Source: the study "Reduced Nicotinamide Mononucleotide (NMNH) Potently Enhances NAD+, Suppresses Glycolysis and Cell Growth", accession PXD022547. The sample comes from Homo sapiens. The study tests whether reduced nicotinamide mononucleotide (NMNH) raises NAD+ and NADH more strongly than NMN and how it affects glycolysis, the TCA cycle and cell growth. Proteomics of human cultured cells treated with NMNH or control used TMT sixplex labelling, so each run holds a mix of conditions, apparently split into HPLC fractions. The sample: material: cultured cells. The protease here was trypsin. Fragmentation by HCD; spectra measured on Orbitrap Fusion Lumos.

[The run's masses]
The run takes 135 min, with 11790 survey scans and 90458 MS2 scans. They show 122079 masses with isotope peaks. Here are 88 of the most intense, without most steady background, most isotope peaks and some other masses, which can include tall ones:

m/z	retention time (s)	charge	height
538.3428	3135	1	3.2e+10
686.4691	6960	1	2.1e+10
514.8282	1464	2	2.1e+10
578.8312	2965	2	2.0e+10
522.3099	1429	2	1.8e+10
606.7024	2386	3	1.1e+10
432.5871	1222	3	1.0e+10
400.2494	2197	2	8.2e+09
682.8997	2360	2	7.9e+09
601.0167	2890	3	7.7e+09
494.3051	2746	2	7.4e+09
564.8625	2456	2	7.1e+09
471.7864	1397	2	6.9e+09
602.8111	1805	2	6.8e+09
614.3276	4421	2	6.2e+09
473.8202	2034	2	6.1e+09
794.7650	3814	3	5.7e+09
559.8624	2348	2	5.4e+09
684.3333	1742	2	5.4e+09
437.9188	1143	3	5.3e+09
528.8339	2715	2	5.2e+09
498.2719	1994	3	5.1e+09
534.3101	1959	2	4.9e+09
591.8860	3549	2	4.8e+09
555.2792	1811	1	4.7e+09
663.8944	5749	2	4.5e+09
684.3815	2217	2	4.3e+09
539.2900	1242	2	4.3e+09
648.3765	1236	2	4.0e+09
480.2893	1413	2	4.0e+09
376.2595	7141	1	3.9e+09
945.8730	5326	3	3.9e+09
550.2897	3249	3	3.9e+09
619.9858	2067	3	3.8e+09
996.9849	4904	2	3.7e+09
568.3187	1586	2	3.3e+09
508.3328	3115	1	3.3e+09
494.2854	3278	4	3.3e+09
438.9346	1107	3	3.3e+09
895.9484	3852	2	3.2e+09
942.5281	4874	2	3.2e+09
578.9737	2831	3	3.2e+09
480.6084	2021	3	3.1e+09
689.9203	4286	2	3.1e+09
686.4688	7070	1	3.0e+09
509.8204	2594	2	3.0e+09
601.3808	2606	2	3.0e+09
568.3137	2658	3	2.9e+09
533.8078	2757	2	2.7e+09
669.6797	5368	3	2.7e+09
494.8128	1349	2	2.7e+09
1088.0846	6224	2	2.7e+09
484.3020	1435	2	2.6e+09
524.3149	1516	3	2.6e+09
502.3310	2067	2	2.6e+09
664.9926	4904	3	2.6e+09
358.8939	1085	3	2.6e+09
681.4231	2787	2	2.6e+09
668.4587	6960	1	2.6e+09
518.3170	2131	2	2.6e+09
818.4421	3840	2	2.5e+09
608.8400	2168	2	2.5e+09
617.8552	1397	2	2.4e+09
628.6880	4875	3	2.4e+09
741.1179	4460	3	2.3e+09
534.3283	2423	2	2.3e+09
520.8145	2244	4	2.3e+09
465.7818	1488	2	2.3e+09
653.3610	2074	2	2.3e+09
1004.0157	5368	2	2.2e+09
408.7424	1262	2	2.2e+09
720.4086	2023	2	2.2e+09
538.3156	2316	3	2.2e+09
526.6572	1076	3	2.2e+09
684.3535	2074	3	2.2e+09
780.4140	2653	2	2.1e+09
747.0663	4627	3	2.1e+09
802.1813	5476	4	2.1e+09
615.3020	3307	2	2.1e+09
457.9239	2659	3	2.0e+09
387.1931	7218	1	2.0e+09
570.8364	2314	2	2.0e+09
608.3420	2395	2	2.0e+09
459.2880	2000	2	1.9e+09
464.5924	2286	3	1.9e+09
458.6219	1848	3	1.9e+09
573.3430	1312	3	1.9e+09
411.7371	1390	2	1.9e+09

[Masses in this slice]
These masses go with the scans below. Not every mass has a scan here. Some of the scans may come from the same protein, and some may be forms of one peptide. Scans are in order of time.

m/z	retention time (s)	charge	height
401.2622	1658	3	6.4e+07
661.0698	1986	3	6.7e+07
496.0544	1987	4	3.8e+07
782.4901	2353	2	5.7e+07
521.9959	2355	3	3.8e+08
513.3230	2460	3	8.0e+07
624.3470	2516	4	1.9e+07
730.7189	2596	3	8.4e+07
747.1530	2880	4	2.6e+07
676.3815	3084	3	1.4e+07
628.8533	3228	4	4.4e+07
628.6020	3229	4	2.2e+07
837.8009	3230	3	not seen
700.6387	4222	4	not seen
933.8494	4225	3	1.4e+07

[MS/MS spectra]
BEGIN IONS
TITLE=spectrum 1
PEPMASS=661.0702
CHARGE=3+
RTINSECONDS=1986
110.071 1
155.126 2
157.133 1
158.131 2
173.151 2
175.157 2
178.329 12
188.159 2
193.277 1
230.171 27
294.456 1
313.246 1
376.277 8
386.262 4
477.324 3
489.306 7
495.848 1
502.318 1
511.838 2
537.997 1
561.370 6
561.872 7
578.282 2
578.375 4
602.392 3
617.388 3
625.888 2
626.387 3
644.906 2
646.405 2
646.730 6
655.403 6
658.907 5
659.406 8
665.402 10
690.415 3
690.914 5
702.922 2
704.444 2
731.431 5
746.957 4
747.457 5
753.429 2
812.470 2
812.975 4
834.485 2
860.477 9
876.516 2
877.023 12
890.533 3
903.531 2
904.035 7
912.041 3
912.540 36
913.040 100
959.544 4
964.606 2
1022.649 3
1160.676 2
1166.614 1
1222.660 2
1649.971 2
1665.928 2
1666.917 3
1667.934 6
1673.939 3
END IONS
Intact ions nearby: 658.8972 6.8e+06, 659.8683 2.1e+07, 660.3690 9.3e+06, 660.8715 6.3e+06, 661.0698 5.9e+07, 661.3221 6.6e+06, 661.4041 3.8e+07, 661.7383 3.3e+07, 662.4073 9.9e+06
Match: MK(+229.16)IEEVK(+229.16)STTK(+229.16)
Chance of being right: 0.99
Other possibilities: nothing close
Matched peaks: [(230.171, "cleaved tag"), (376.277, "y1"), (477.324, "y2"), (489.306, "b2"), (511.838, "y5++"), (561.370, "y6++"), (561.872, "y6++ 13C"), (578.375, "y3"), (602.392, "b3"), (617.388, "y10+++"), (625.888, "y7++"), (655.403, "precursor-NH3+++"), (658.907, "b7++"), (665.402, "y4"), (690.415, "y8++"), (690.914, "y8++ 13C"), (731.431, "b4"), (746.957, "y9++"), (747.457, "y9++ 13C"), (860.477, "b5"), (959.544, "b6")]

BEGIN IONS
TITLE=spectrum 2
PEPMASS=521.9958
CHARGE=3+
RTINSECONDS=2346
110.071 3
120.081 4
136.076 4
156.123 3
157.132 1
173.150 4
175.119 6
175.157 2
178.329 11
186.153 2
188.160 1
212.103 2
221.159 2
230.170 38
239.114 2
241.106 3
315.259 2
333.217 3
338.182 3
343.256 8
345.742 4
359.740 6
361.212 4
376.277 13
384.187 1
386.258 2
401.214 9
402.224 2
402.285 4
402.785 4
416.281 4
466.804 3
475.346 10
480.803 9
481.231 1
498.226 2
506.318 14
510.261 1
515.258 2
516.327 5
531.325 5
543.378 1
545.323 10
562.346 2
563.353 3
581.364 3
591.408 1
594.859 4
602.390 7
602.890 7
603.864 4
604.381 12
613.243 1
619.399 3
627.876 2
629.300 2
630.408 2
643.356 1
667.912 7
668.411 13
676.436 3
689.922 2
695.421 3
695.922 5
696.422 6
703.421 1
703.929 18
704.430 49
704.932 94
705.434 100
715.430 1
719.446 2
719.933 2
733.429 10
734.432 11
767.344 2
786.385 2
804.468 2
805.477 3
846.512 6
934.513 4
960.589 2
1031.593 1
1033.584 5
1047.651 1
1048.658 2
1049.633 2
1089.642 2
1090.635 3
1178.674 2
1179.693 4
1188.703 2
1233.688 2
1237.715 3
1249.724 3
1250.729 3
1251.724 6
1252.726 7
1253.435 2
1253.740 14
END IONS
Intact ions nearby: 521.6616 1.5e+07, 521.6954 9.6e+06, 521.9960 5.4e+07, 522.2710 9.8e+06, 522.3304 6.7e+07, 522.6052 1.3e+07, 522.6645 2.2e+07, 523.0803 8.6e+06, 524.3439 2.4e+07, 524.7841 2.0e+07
Match: (+229.16)-MK(+229.16)IEEVK(+229.16)
Chance of being right: 0.99
Other possibilities: nothing close
Matched peaks: [(230.170, "cleaved tag"), (333.217, "a1"), (359.740, "b2++"), (361.212, "b1"), (376.277, "y1"), (416.281, "b3++"), (475.346, "y2"), (480.803, "b4++"), (516.327, "precursor-NH3+++"), (545.323, "b5++"), (594.859, "b6++"), (602.390, "y6++"), (602.890, "y6++ 13C"), (733.429, "y4"), (846.512, "y5"), (960.589, "b4"), (1089.642, "b5"), (1188.703, "b6")]

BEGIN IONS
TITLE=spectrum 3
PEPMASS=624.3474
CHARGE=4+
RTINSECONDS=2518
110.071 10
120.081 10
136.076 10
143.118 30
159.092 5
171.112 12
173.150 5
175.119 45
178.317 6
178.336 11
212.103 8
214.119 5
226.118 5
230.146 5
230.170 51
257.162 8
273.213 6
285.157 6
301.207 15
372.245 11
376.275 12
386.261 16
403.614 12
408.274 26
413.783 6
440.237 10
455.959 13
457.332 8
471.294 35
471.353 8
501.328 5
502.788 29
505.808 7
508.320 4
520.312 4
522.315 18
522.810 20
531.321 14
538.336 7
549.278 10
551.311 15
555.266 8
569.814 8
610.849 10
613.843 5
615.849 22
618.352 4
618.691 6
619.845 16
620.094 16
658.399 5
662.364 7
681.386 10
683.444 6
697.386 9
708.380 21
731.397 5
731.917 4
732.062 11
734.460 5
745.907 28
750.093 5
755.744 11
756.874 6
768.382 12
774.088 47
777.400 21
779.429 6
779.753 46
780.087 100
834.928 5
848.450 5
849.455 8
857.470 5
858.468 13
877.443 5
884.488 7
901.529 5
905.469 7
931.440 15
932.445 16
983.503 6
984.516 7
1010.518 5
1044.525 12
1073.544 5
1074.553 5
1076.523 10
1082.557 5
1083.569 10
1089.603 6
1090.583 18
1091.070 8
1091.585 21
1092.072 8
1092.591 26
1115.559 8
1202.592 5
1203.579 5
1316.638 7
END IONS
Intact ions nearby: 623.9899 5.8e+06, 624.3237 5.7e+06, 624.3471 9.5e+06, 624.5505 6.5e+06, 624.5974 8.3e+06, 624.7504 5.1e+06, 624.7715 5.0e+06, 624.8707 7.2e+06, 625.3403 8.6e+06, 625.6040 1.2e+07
Match: (+229.16)-AAPK(+229.16)DC(+57.02)FIEVNSK(+229.16)GDR
Chance of being right: 0.99
Other possibilities: nothing close
Matched peaks: [(120.081, "imm. F"), (175.119, "y1"), (230.170, "cleaved tag"), (273.213, "a1"), (301.207, "b1"), (372.245, "b2"), (413.783, "b4++"), (471.294, "b5++"), (502.788, "y7++"), (551.311, "b6++"), (619.845, "precursor-H2O++++"), (620.094, "precursor-NH3++++"), (681.386, "b8++"), (697.386, "y10++"), (708.380, "y14+++"), (732.062, "y15+++"), (745.907, "b9++"), (774.088, "b15+++"), (777.400, "y11++"), (877.443, "int PK(+229.16)DC(+57.02)F")]

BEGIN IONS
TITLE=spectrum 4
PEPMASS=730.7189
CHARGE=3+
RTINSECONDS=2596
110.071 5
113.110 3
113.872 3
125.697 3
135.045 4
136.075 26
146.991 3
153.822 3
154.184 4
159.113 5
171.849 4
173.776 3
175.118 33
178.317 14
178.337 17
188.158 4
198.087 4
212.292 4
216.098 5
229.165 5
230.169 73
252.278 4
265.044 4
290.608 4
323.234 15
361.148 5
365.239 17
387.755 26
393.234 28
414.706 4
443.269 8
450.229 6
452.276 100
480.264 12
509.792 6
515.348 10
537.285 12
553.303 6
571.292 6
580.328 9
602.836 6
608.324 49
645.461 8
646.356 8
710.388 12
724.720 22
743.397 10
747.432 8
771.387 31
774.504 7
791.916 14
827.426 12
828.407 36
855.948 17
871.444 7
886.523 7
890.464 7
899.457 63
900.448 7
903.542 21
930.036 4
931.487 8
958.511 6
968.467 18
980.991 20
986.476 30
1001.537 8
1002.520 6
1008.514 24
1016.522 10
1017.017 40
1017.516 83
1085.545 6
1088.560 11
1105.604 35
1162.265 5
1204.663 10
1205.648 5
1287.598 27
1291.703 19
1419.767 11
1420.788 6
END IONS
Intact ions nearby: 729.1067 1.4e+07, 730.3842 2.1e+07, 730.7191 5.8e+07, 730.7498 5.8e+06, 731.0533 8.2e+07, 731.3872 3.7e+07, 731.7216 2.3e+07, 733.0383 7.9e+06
Match: (+229.16)-YSGAYGASVSDEELK(+229.16)R
Chance of being right: 0.99
Other possibilities: nothing close
Matched peaks: [(136.075, "imm. Y"), (175.118, "y1"), (198.087, "int SGA-H2O"), (216.098, "int SGA"), (230.169, "cleaved tag"), (323.234, "y3++"), (365.239, "a1"), (387.755, "y4++"), (393.234, "b1"), (443.269, "y5-H2O++"), (452.276, "y5++"), (480.264, "b2"), (509.792, "y6++"), (515.348, "y2-NH3"), (537.285, "b3"), (553.303, "y7++"), (580.328, "a4"), (602.836, "y8++"), (608.324, "b4"), (645.461, "y3"), (646.356, "y9++"), (710.388, "y11++"), (724.720, "precursor-H2O+++"), (743.397, "a5"), (771.387, "b5"), (774.504, "y4"), (791.916, "y12++"), (827.426, "y13++"), (828.407, "b6"), (855.948, "y14++"), (871.444, "a7"), (886.523, "y5-NH3"), (890.464, "y15-H2O++"), (899.457, "b7"), (903.542, "y5"), (968.467, "b8-H2O"), (986.476, "b8"), (1001.537, "y6-NH3"), (1008.514, "b15++"), (1085.545, "b9"), (1105.604, "y7"), (1204.663, "y8"), (1287.598, "b11"), (1291.703, "y9"), (1419.767, "y11")]

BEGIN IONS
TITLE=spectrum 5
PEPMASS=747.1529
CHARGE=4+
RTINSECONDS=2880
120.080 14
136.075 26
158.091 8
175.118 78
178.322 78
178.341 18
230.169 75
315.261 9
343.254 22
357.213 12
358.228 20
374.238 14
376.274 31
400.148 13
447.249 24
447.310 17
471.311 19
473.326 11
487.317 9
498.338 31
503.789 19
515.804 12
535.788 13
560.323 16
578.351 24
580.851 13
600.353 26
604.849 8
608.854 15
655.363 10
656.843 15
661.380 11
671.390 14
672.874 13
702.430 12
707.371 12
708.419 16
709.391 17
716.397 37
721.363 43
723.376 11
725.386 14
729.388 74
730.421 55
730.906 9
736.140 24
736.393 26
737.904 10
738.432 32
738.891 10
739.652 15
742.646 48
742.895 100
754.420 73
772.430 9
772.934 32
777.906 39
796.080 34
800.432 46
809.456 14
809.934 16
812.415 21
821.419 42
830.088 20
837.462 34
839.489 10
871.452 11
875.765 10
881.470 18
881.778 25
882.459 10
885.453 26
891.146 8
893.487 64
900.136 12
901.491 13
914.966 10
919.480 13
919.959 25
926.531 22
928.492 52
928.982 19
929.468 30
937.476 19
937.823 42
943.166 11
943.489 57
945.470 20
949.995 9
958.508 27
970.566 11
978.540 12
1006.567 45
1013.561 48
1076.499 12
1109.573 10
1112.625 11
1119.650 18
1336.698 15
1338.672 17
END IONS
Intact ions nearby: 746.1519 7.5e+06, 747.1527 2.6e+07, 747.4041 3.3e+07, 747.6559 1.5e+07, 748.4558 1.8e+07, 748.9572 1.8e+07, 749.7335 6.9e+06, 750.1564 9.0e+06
Match: (+229.16)-LQEAENRNQELSQSVSSTTRPLLR
Chance of being right: 0.99
Other possibilities: nothing close
Matched peaks: [(158.091, "y1-NH3"), (175.118, "y1"), (230.169, "cleaved tag"), (315.261, "a1"), (343.254, "b1"), (471.311, "b2"), (498.338, "y4"), (515.804, "y9++"), (535.788, "b7++"), (600.353, "b3"), (608.854, "y11++"), (656.843, "b9++"), (671.390, "b4"), (672.874, "y12++"), (716.397, "y13++"), (721.363, "b10++"), (729.388, "y19+++"), (742.646, "precursor-H2O++++"), (742.895, "precursor-NH3++++"), (772.934, "y14++"), (777.906, "b11++"), (796.080, "y21+++"), (800.432, "b5"), (812.415, "b12-H2O++"), (821.419, "b12++"), (830.088, "b20+++"), (837.462, "y15++"), (881.778, "y23+++"), (885.453, "b13++"), (900.136, "b22+++"), (901.491, "y16++"), (919.959, "b14-H2O++"), (926.531, "y8-NH3"), (937.823, "b23+++"), (949.995, "y17-NH3++"), (958.508, "y17++"), (1013.561, "y9-NH3"), (1112.625, "y10-NH3")]

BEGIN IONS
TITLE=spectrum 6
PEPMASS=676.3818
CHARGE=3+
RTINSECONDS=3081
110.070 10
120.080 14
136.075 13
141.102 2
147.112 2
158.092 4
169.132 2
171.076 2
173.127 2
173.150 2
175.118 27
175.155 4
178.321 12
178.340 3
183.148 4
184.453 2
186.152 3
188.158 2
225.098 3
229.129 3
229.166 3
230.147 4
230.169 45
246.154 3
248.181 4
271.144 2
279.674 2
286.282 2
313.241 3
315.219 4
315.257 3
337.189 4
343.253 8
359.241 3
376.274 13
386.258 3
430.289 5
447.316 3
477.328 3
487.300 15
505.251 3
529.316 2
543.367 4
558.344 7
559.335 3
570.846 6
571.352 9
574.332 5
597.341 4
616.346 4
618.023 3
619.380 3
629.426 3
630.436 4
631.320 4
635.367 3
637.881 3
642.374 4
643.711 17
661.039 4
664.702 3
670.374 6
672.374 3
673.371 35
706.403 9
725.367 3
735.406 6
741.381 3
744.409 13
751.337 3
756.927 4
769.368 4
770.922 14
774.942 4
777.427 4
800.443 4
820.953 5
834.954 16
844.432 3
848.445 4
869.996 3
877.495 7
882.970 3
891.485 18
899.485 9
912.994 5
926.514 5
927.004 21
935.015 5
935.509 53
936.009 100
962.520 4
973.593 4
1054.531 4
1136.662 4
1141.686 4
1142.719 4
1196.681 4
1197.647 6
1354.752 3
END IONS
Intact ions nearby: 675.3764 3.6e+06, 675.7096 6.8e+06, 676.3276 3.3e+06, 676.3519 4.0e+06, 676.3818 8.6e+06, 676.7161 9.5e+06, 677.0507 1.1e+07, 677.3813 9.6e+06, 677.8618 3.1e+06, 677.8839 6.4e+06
Match: (+229.16)-K(+72.02)QDAFYK(+229.16)EQLAR
Chance of being right: 0.75
Other possibilities: nothing close
Matched peaks: [(120.080, "imm. F"), (136.075, "imm. Y"), (158.092, "y1-NH3"), (175.118, "y1"), (229.129, "y2-NH3"), (230.169, "cleaved tag"), (246.154, "y2"), (279.674, "b2++"), (337.189, "b3++"), (359.241, "y3"), (430.289, "b1"), (487.300, "y4"), (558.344, "b2"), (616.346, "y5"), (642.374, "y8++"), (670.374, "precursor-H2O+++"), (673.371, "b3"), (706.403, "b7++"), (735.406, "y10++"), (744.409, "b4"), (770.922, "b8++"), (834.954, "b9++"), (882.970, "b10-NH3++"), (891.485, "b5"), (927.004, "b11++"), (973.593, "y6"), (1054.531, "b6"), (1136.662, "y7"), (1354.752, "y9")]

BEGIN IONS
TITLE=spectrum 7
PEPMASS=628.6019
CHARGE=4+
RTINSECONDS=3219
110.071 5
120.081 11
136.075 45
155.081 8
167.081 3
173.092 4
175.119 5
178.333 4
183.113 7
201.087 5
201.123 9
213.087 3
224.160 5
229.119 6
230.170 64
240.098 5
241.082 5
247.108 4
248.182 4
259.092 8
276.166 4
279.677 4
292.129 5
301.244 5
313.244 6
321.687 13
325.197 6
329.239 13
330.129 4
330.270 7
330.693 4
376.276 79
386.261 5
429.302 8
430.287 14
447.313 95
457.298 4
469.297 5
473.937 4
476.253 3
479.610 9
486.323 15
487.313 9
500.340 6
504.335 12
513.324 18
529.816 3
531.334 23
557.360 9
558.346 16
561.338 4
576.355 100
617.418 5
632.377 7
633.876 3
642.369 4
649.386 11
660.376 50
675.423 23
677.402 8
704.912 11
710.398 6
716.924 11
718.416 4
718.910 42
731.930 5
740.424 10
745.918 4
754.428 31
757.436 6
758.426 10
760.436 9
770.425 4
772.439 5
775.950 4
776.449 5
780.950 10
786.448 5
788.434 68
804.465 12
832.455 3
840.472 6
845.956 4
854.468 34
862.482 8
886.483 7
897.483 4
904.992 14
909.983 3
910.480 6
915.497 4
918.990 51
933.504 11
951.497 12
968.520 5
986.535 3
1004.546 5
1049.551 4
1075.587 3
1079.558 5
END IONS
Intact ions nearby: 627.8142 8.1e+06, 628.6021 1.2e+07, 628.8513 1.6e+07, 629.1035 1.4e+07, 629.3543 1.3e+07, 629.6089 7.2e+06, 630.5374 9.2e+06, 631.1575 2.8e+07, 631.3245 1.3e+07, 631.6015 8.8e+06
Match: (+229.16)-VTTEQYQK(+229.16)AAEEVEAK(+229.16)
Chance of being right: 0.99
Other possibilities: nothing close
Matched peaks: [(136.075, "imm. Y"), (173.092, "int AE-CO"), (201.087, "int AE"), (201.123, "int EV-CO"), (224.160, "y2++"), (229.119, "int EV"), (230.170, "cleaved tag"), (241.082, "int EE-H2O"), (259.092, "int EE"), (279.677, "y3-H2O++"), (292.129, "int QY"), (301.244, "a1"), (329.239, "b1"), (330.129, "int AEE"), (376.276, "y1"), (429.302, "y2-H2O"), (430.287, "b2"), (447.313, "y2"), (486.323, "int QK(+229.16)"), (500.340, "int K(+229.16)AA"), (513.324, "b3-H2O"), (531.334, "b3"), (557.360, "int QK(+229.16)A"), (558.346, "y3-H2O"), (576.355, "y3"), (632.377, "a4"), (642.369, "b4-H2O"), (649.386, "int YQK(+229.16)"), (660.376, "b4"), (675.423, "y4"), (710.398, "b8-NH3++"), (716.924, "y9++"), (718.910, "b8++"), (745.918, "b9-NH3++"), (754.428, "b9++"), (760.436, "a5"), (770.425, "b5-H2O"), (772.439, "y10-NH3++"), (780.950, "y10++"), (786.448, "y5-H2O"), (788.434, "b5"), (804.465, "y5"), (845.956, "b11-NH3++"), (854.468, "b11++"), (862.482, "y11++"), (909.983, "b12-H2O++"), (910.480, "b12-NH3++"), (915.497, "y6-H2O"), (918.990, "b12++"), (933.504, "y6"), (951.497, "b6"), (968.520, "b13++"), (986.535, "y7-H2O"), (1004.546, "y7"), (1075.587, "y8"), (1079.558, "b7")]

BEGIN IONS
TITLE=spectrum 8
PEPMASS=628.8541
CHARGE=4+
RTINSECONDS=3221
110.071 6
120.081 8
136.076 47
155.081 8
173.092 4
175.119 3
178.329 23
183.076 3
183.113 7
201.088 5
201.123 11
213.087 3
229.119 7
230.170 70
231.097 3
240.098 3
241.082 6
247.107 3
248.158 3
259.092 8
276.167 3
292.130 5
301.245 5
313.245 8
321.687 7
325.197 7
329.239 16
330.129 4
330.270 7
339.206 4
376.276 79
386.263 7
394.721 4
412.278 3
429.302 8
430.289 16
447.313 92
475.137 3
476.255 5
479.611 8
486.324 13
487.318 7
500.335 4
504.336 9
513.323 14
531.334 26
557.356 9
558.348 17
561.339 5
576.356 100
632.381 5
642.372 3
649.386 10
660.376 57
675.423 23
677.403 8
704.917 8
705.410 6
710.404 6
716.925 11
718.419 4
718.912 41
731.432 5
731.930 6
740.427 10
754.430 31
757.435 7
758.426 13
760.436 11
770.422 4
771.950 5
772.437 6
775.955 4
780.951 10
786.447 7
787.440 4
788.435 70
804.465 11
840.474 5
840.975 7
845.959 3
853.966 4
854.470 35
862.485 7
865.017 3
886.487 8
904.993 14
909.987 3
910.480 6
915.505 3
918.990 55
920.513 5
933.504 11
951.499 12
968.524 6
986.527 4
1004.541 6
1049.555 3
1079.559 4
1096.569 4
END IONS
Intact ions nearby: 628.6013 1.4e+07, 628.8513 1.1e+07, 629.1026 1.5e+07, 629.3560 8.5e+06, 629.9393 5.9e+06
Match: (+229.16)-VTTEQYQK(+229.16)AAEEVEAK(+229.16) isolated at M+1
Chance of being right: 0.99
Other possibilities: nothing close
Matched peaks: [(136.076, "imm. Y"), (173.092, "int AE-CO"), (183.076, "int AE-H2O"), (201.088, "int AE"), (201.123, "int EV-CO"), (213.087, "int TE-H2O"), (229.119, "int EV"), (230.170, "cleaved tag"), (231.097, "int TE"), (241.082, "int EE-H2O"), (259.092, "int EE"), (292.130, "int QY"), (301.245, "a1"), (329.239, "b1"), (330.129, "int AEE"), (376.276, "y1"), (412.278, "b2-H2O"), (429.302, "y2-H2O"), (430.289, "b2"), (447.313, "y2"), (486.324, "int QK(+229.16)"), (500.335, "int K(+229.16)AA"), (513.323, "b3-H2O"), (531.334, "b3"), (558.348, "y3-H2O"), (576.356, "y3"), (632.381, "a4"), (642.372, "b4-H2O"), (649.386, "int YQK(+229.16)"), (660.376, "b4"), (675.423, "y4"), (710.404, "b8-NH3++"), (716.925, "y9++"), (718.912, "b8++"), (754.430, "b9++"), (760.436, "a5"), (770.422, "b5-H2O"), (771.950, "y10-H2O++"), (772.437, "y10-NH3++"), (780.951, "y10++"), (787.440, "y5-NH3"), (788.435, "b5"), (804.465, "y5"), (845.959, "b11-NH3++"), (853.966, "y11-NH3++"), (854.470, "b11++"), (862.485, "y11++"), (909.987, "b12-H2O++"), (910.480, "b12-NH3++"), (915.505, "y6-H2O"), (918.990, "b12++"), (933.504, "y6"), (951.499, "b6"), (968.524, "b13++"), (986.527, "y7-H2O"), (1004.541, "y7"), (1079.559, "b7")]

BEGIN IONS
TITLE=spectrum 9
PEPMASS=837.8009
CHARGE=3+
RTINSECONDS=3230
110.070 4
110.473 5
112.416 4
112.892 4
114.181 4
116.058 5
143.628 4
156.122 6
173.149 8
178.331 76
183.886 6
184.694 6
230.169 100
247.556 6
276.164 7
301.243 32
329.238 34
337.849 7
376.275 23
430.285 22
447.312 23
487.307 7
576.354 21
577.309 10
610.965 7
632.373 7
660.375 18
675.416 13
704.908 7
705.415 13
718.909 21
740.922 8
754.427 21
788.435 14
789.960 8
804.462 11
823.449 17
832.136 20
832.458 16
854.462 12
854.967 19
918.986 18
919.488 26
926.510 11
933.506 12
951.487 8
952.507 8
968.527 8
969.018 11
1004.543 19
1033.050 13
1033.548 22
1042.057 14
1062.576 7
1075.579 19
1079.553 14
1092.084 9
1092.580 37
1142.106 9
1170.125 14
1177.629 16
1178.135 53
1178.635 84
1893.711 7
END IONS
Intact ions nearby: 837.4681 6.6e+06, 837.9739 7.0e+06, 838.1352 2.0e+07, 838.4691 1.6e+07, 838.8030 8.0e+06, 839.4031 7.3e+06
The same neutral mass as scan 7, at another charge and at about the same time. Shared peaks include that scan's y1, y2, y3, y4, y5, y6, y7 and y8.
Match: (+229.16)-VTTEQYQK(+229.16)AAEEVEAK(+229.16)
Chance of being right: 0.99
Other possibilities: nothing close
Matched peaks: [(230.169, "cleaved tag"), (301.243, "a1"), (329.238, "b1"), (376.275, "y1"), (430.285, "b2"), (447.312, "y2"), (576.354, "y3"), (660.375, "b4"), (675.416, "y4"), (718.909, "b8++"), (754.427, "b9++"), (788.435, "b5"), (804.462, "y5"), (832.136, "precursor-NH3+++"), (854.462, "b11++"), (854.967, "b11++ 13C"), (918.986, "b12++"), (919.488, "b12++ 13C"), (926.510, "y12++"), (933.506, "y6"), (951.487, "b6"), (968.527, "b13++"), (1004.543, "y7"), (1033.050, "b14++"), (1033.548, "b14++ 13C"), (1075.579, "y8"), (1079.553, "b7"), (1092.084, "y15++")]

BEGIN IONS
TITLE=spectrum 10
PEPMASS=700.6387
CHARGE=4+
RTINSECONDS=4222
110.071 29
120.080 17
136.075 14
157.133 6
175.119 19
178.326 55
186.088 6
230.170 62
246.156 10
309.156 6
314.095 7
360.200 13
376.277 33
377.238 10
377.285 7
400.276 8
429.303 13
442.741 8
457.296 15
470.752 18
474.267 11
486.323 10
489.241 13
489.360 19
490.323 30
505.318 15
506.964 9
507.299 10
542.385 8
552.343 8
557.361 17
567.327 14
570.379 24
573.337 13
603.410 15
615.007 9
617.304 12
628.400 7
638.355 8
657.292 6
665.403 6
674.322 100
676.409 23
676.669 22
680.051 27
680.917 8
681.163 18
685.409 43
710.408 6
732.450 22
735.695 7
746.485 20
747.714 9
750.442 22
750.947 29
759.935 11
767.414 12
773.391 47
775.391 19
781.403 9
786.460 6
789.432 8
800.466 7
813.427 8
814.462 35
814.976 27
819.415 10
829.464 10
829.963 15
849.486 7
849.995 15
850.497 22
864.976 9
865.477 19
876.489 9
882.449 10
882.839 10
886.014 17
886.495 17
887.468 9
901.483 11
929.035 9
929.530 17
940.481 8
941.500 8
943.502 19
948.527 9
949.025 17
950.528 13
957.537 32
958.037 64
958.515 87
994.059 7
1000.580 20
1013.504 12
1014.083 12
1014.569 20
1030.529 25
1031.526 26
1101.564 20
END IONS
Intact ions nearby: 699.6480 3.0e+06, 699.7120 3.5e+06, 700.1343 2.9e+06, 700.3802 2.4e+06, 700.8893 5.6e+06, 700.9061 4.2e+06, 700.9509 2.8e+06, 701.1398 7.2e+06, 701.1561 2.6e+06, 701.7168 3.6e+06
Match: (+229.16)-GLGLDESGLAK(+229.16)QAASGLVGQENAR
Chance of being right: 0.99
Other possibilities: nothing close
Matched peaks: [(175.119, "y1"), (230.170, "cleaved tag"), (246.156, "y2"), (309.156, "y5++"), (360.200, "y3"), (400.276, "b2"), (429.303, "a3"), (457.296, "b3"), (489.241, "y4"), (542.385, "a4"), (557.361, "int AK(+229.16)Q"), (570.379, "b4"), (617.304, "y5"), (628.400, "int AK(+229.16)QA"), (657.292, "y6-NH3"), (674.322, "y6"), (685.409, "b5"), (750.442, "b11++"), (750.947, "b11++ 13C"), (773.391, "y7"), (829.464, "y14++"), (829.963, "y14++ 13C"), (849.995, "b13++"), (850.497, "b13++ 13C"), (864.976, "y15++"), (901.483, "b7"), (929.035, "b15++"), (929.530, "b15++ 13C"), (943.502, "y9"), (948.527, "b16-H2O++"), (949.025, "b16-NH3++"), (957.537, "b16++"), (958.037, "b16++ 13C"), (958.515, "b8"), (1013.504, "y10-NH3"), (1014.083, "b17++"), (1030.529, "y10"), (1031.526, "y10 13C"), (1101.564, "y11")]

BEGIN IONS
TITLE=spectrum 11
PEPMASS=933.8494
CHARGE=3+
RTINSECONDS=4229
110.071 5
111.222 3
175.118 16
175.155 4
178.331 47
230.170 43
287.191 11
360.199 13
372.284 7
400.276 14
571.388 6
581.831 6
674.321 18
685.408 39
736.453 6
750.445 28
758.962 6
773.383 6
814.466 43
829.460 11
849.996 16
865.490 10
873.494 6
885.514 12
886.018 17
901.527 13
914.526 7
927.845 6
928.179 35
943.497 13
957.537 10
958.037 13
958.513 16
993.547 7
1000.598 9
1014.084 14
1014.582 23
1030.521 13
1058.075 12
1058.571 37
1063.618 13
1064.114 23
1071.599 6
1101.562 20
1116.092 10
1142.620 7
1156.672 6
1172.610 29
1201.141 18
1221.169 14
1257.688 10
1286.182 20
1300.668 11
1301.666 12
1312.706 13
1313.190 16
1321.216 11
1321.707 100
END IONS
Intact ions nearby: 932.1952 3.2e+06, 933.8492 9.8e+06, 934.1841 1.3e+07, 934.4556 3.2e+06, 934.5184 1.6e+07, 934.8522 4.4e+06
Same neutral mass as scan 10, in a different charge state and at about the same time. Shared peaks include scan 10's y1, y3, y6, y7, y9, y10, y11 and y14++.
Match: (+229.16)-GLGLDESGLAK(+229.16)QAASGLVGQENAR
Chance of being right: 0.99
Other possibilities: nothing close
Matched peaks: [(175.118, "y1"), (230.170, "cleaved tag"), (287.191, "b1"), (360.199, "y3"), (372.284, "a2"), (400.276, "b2"), (674.321, "y6"), (685.408, "b5"), (750.445, "b11++"), (773.383, "y7"), (814.466, "b6"), (829.460, "y14++"), (849.996, "b13++"), (885.514, "b14++"), (886.018, "b14++ 13C"), (927.845, "precursor-H2O+++"), (928.179, "precursor-NH3+++"), (943.497, "y9"), (957.537, "b16++"), (958.037, "b16++ 13C"), (958.513, "b8"), (993.547, "y18++"), (1014.084, "b17++"), (1014.582, "b17++ 13C"), (1030.521, "y10"), (1058.075, "y19++"), (1063.618, "b18++"), (1064.114, "b18++ 13C"), (1071.599, "b9"), (1101.562, "y11"), (1142.620, "b10"), (1172.610, "y12"), (1300.668, "y13"), (1301.666, "y13 13C"), (1313.190, "b23++")]

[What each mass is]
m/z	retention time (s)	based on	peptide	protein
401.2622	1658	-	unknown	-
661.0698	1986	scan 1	MK(+229.16)IEEVK(+229.16)STTK(+229.16)	RUVBL1
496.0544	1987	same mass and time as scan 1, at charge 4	MK(+229.16)IEEVK(+229.16)STTK(+229.16)	RUVBL1
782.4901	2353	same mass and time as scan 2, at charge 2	(+229.16)-MK(+229.16)IEEVK(+229.16)	RUVBL1
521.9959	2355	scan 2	(+229.16)-MK(+229.16)IEEVK(+229.16)	RUVBL1
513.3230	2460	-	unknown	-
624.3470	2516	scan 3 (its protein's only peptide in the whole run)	(+229.16)-AAPK(+229.16)DC(+57.02)FIEVNSK(+229.16)GDR	ADAM9 (rests on one peptide)
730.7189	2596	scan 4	(+229.16)-YSGAYGASVSDEELK(+229.16)R	CHCHD3
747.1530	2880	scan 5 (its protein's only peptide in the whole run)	(+229.16)-LQEAENRNQELSQSVSSTTRPLLR	TMF1 (rests on one peptide)
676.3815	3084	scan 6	(+229.16)-K(+72.02)QDAFYK(+229.16)EQLAR (uncertain)	CHCHD3, if the peptide is right
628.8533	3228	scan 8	(+229.16)-VTTEQYQK(+229.16)AAEEVEAK(+229.16) isolated at M+1	CHCHD3
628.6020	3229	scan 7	(+229.16)-VTTEQYQK(+229.16)AAEEVEAK(+229.16)	CHCHD3
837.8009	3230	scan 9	(+229.16)-VTTEQYQK(+229.16)AAEEVEAK(+229.16)	CHCHD3
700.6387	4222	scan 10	(+229.16)-GLGLDESGLAK(+229.16)QAASGLVGQENAR	RUVBL1
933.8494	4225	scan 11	(+229.16)-GLGLDESGLAK(+229.16)QAASGLVGQENAR	RUVBL1

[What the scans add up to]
- Scans 1, 2, 10 and 11: 3 peptides of RuvB-like 1 (RUVBL1, Q9Y265). These scans cover residues 1-11 and 23-46 of its 456 residues.
- Scans 4, 7, 8 and 9: 2 peptides of MICOS complex subunit MIC19 (CHCHD3, Q9NX63). These scans cover residues 49-64 and 158-173 of its 227 residues. Scan 6 may belong here too.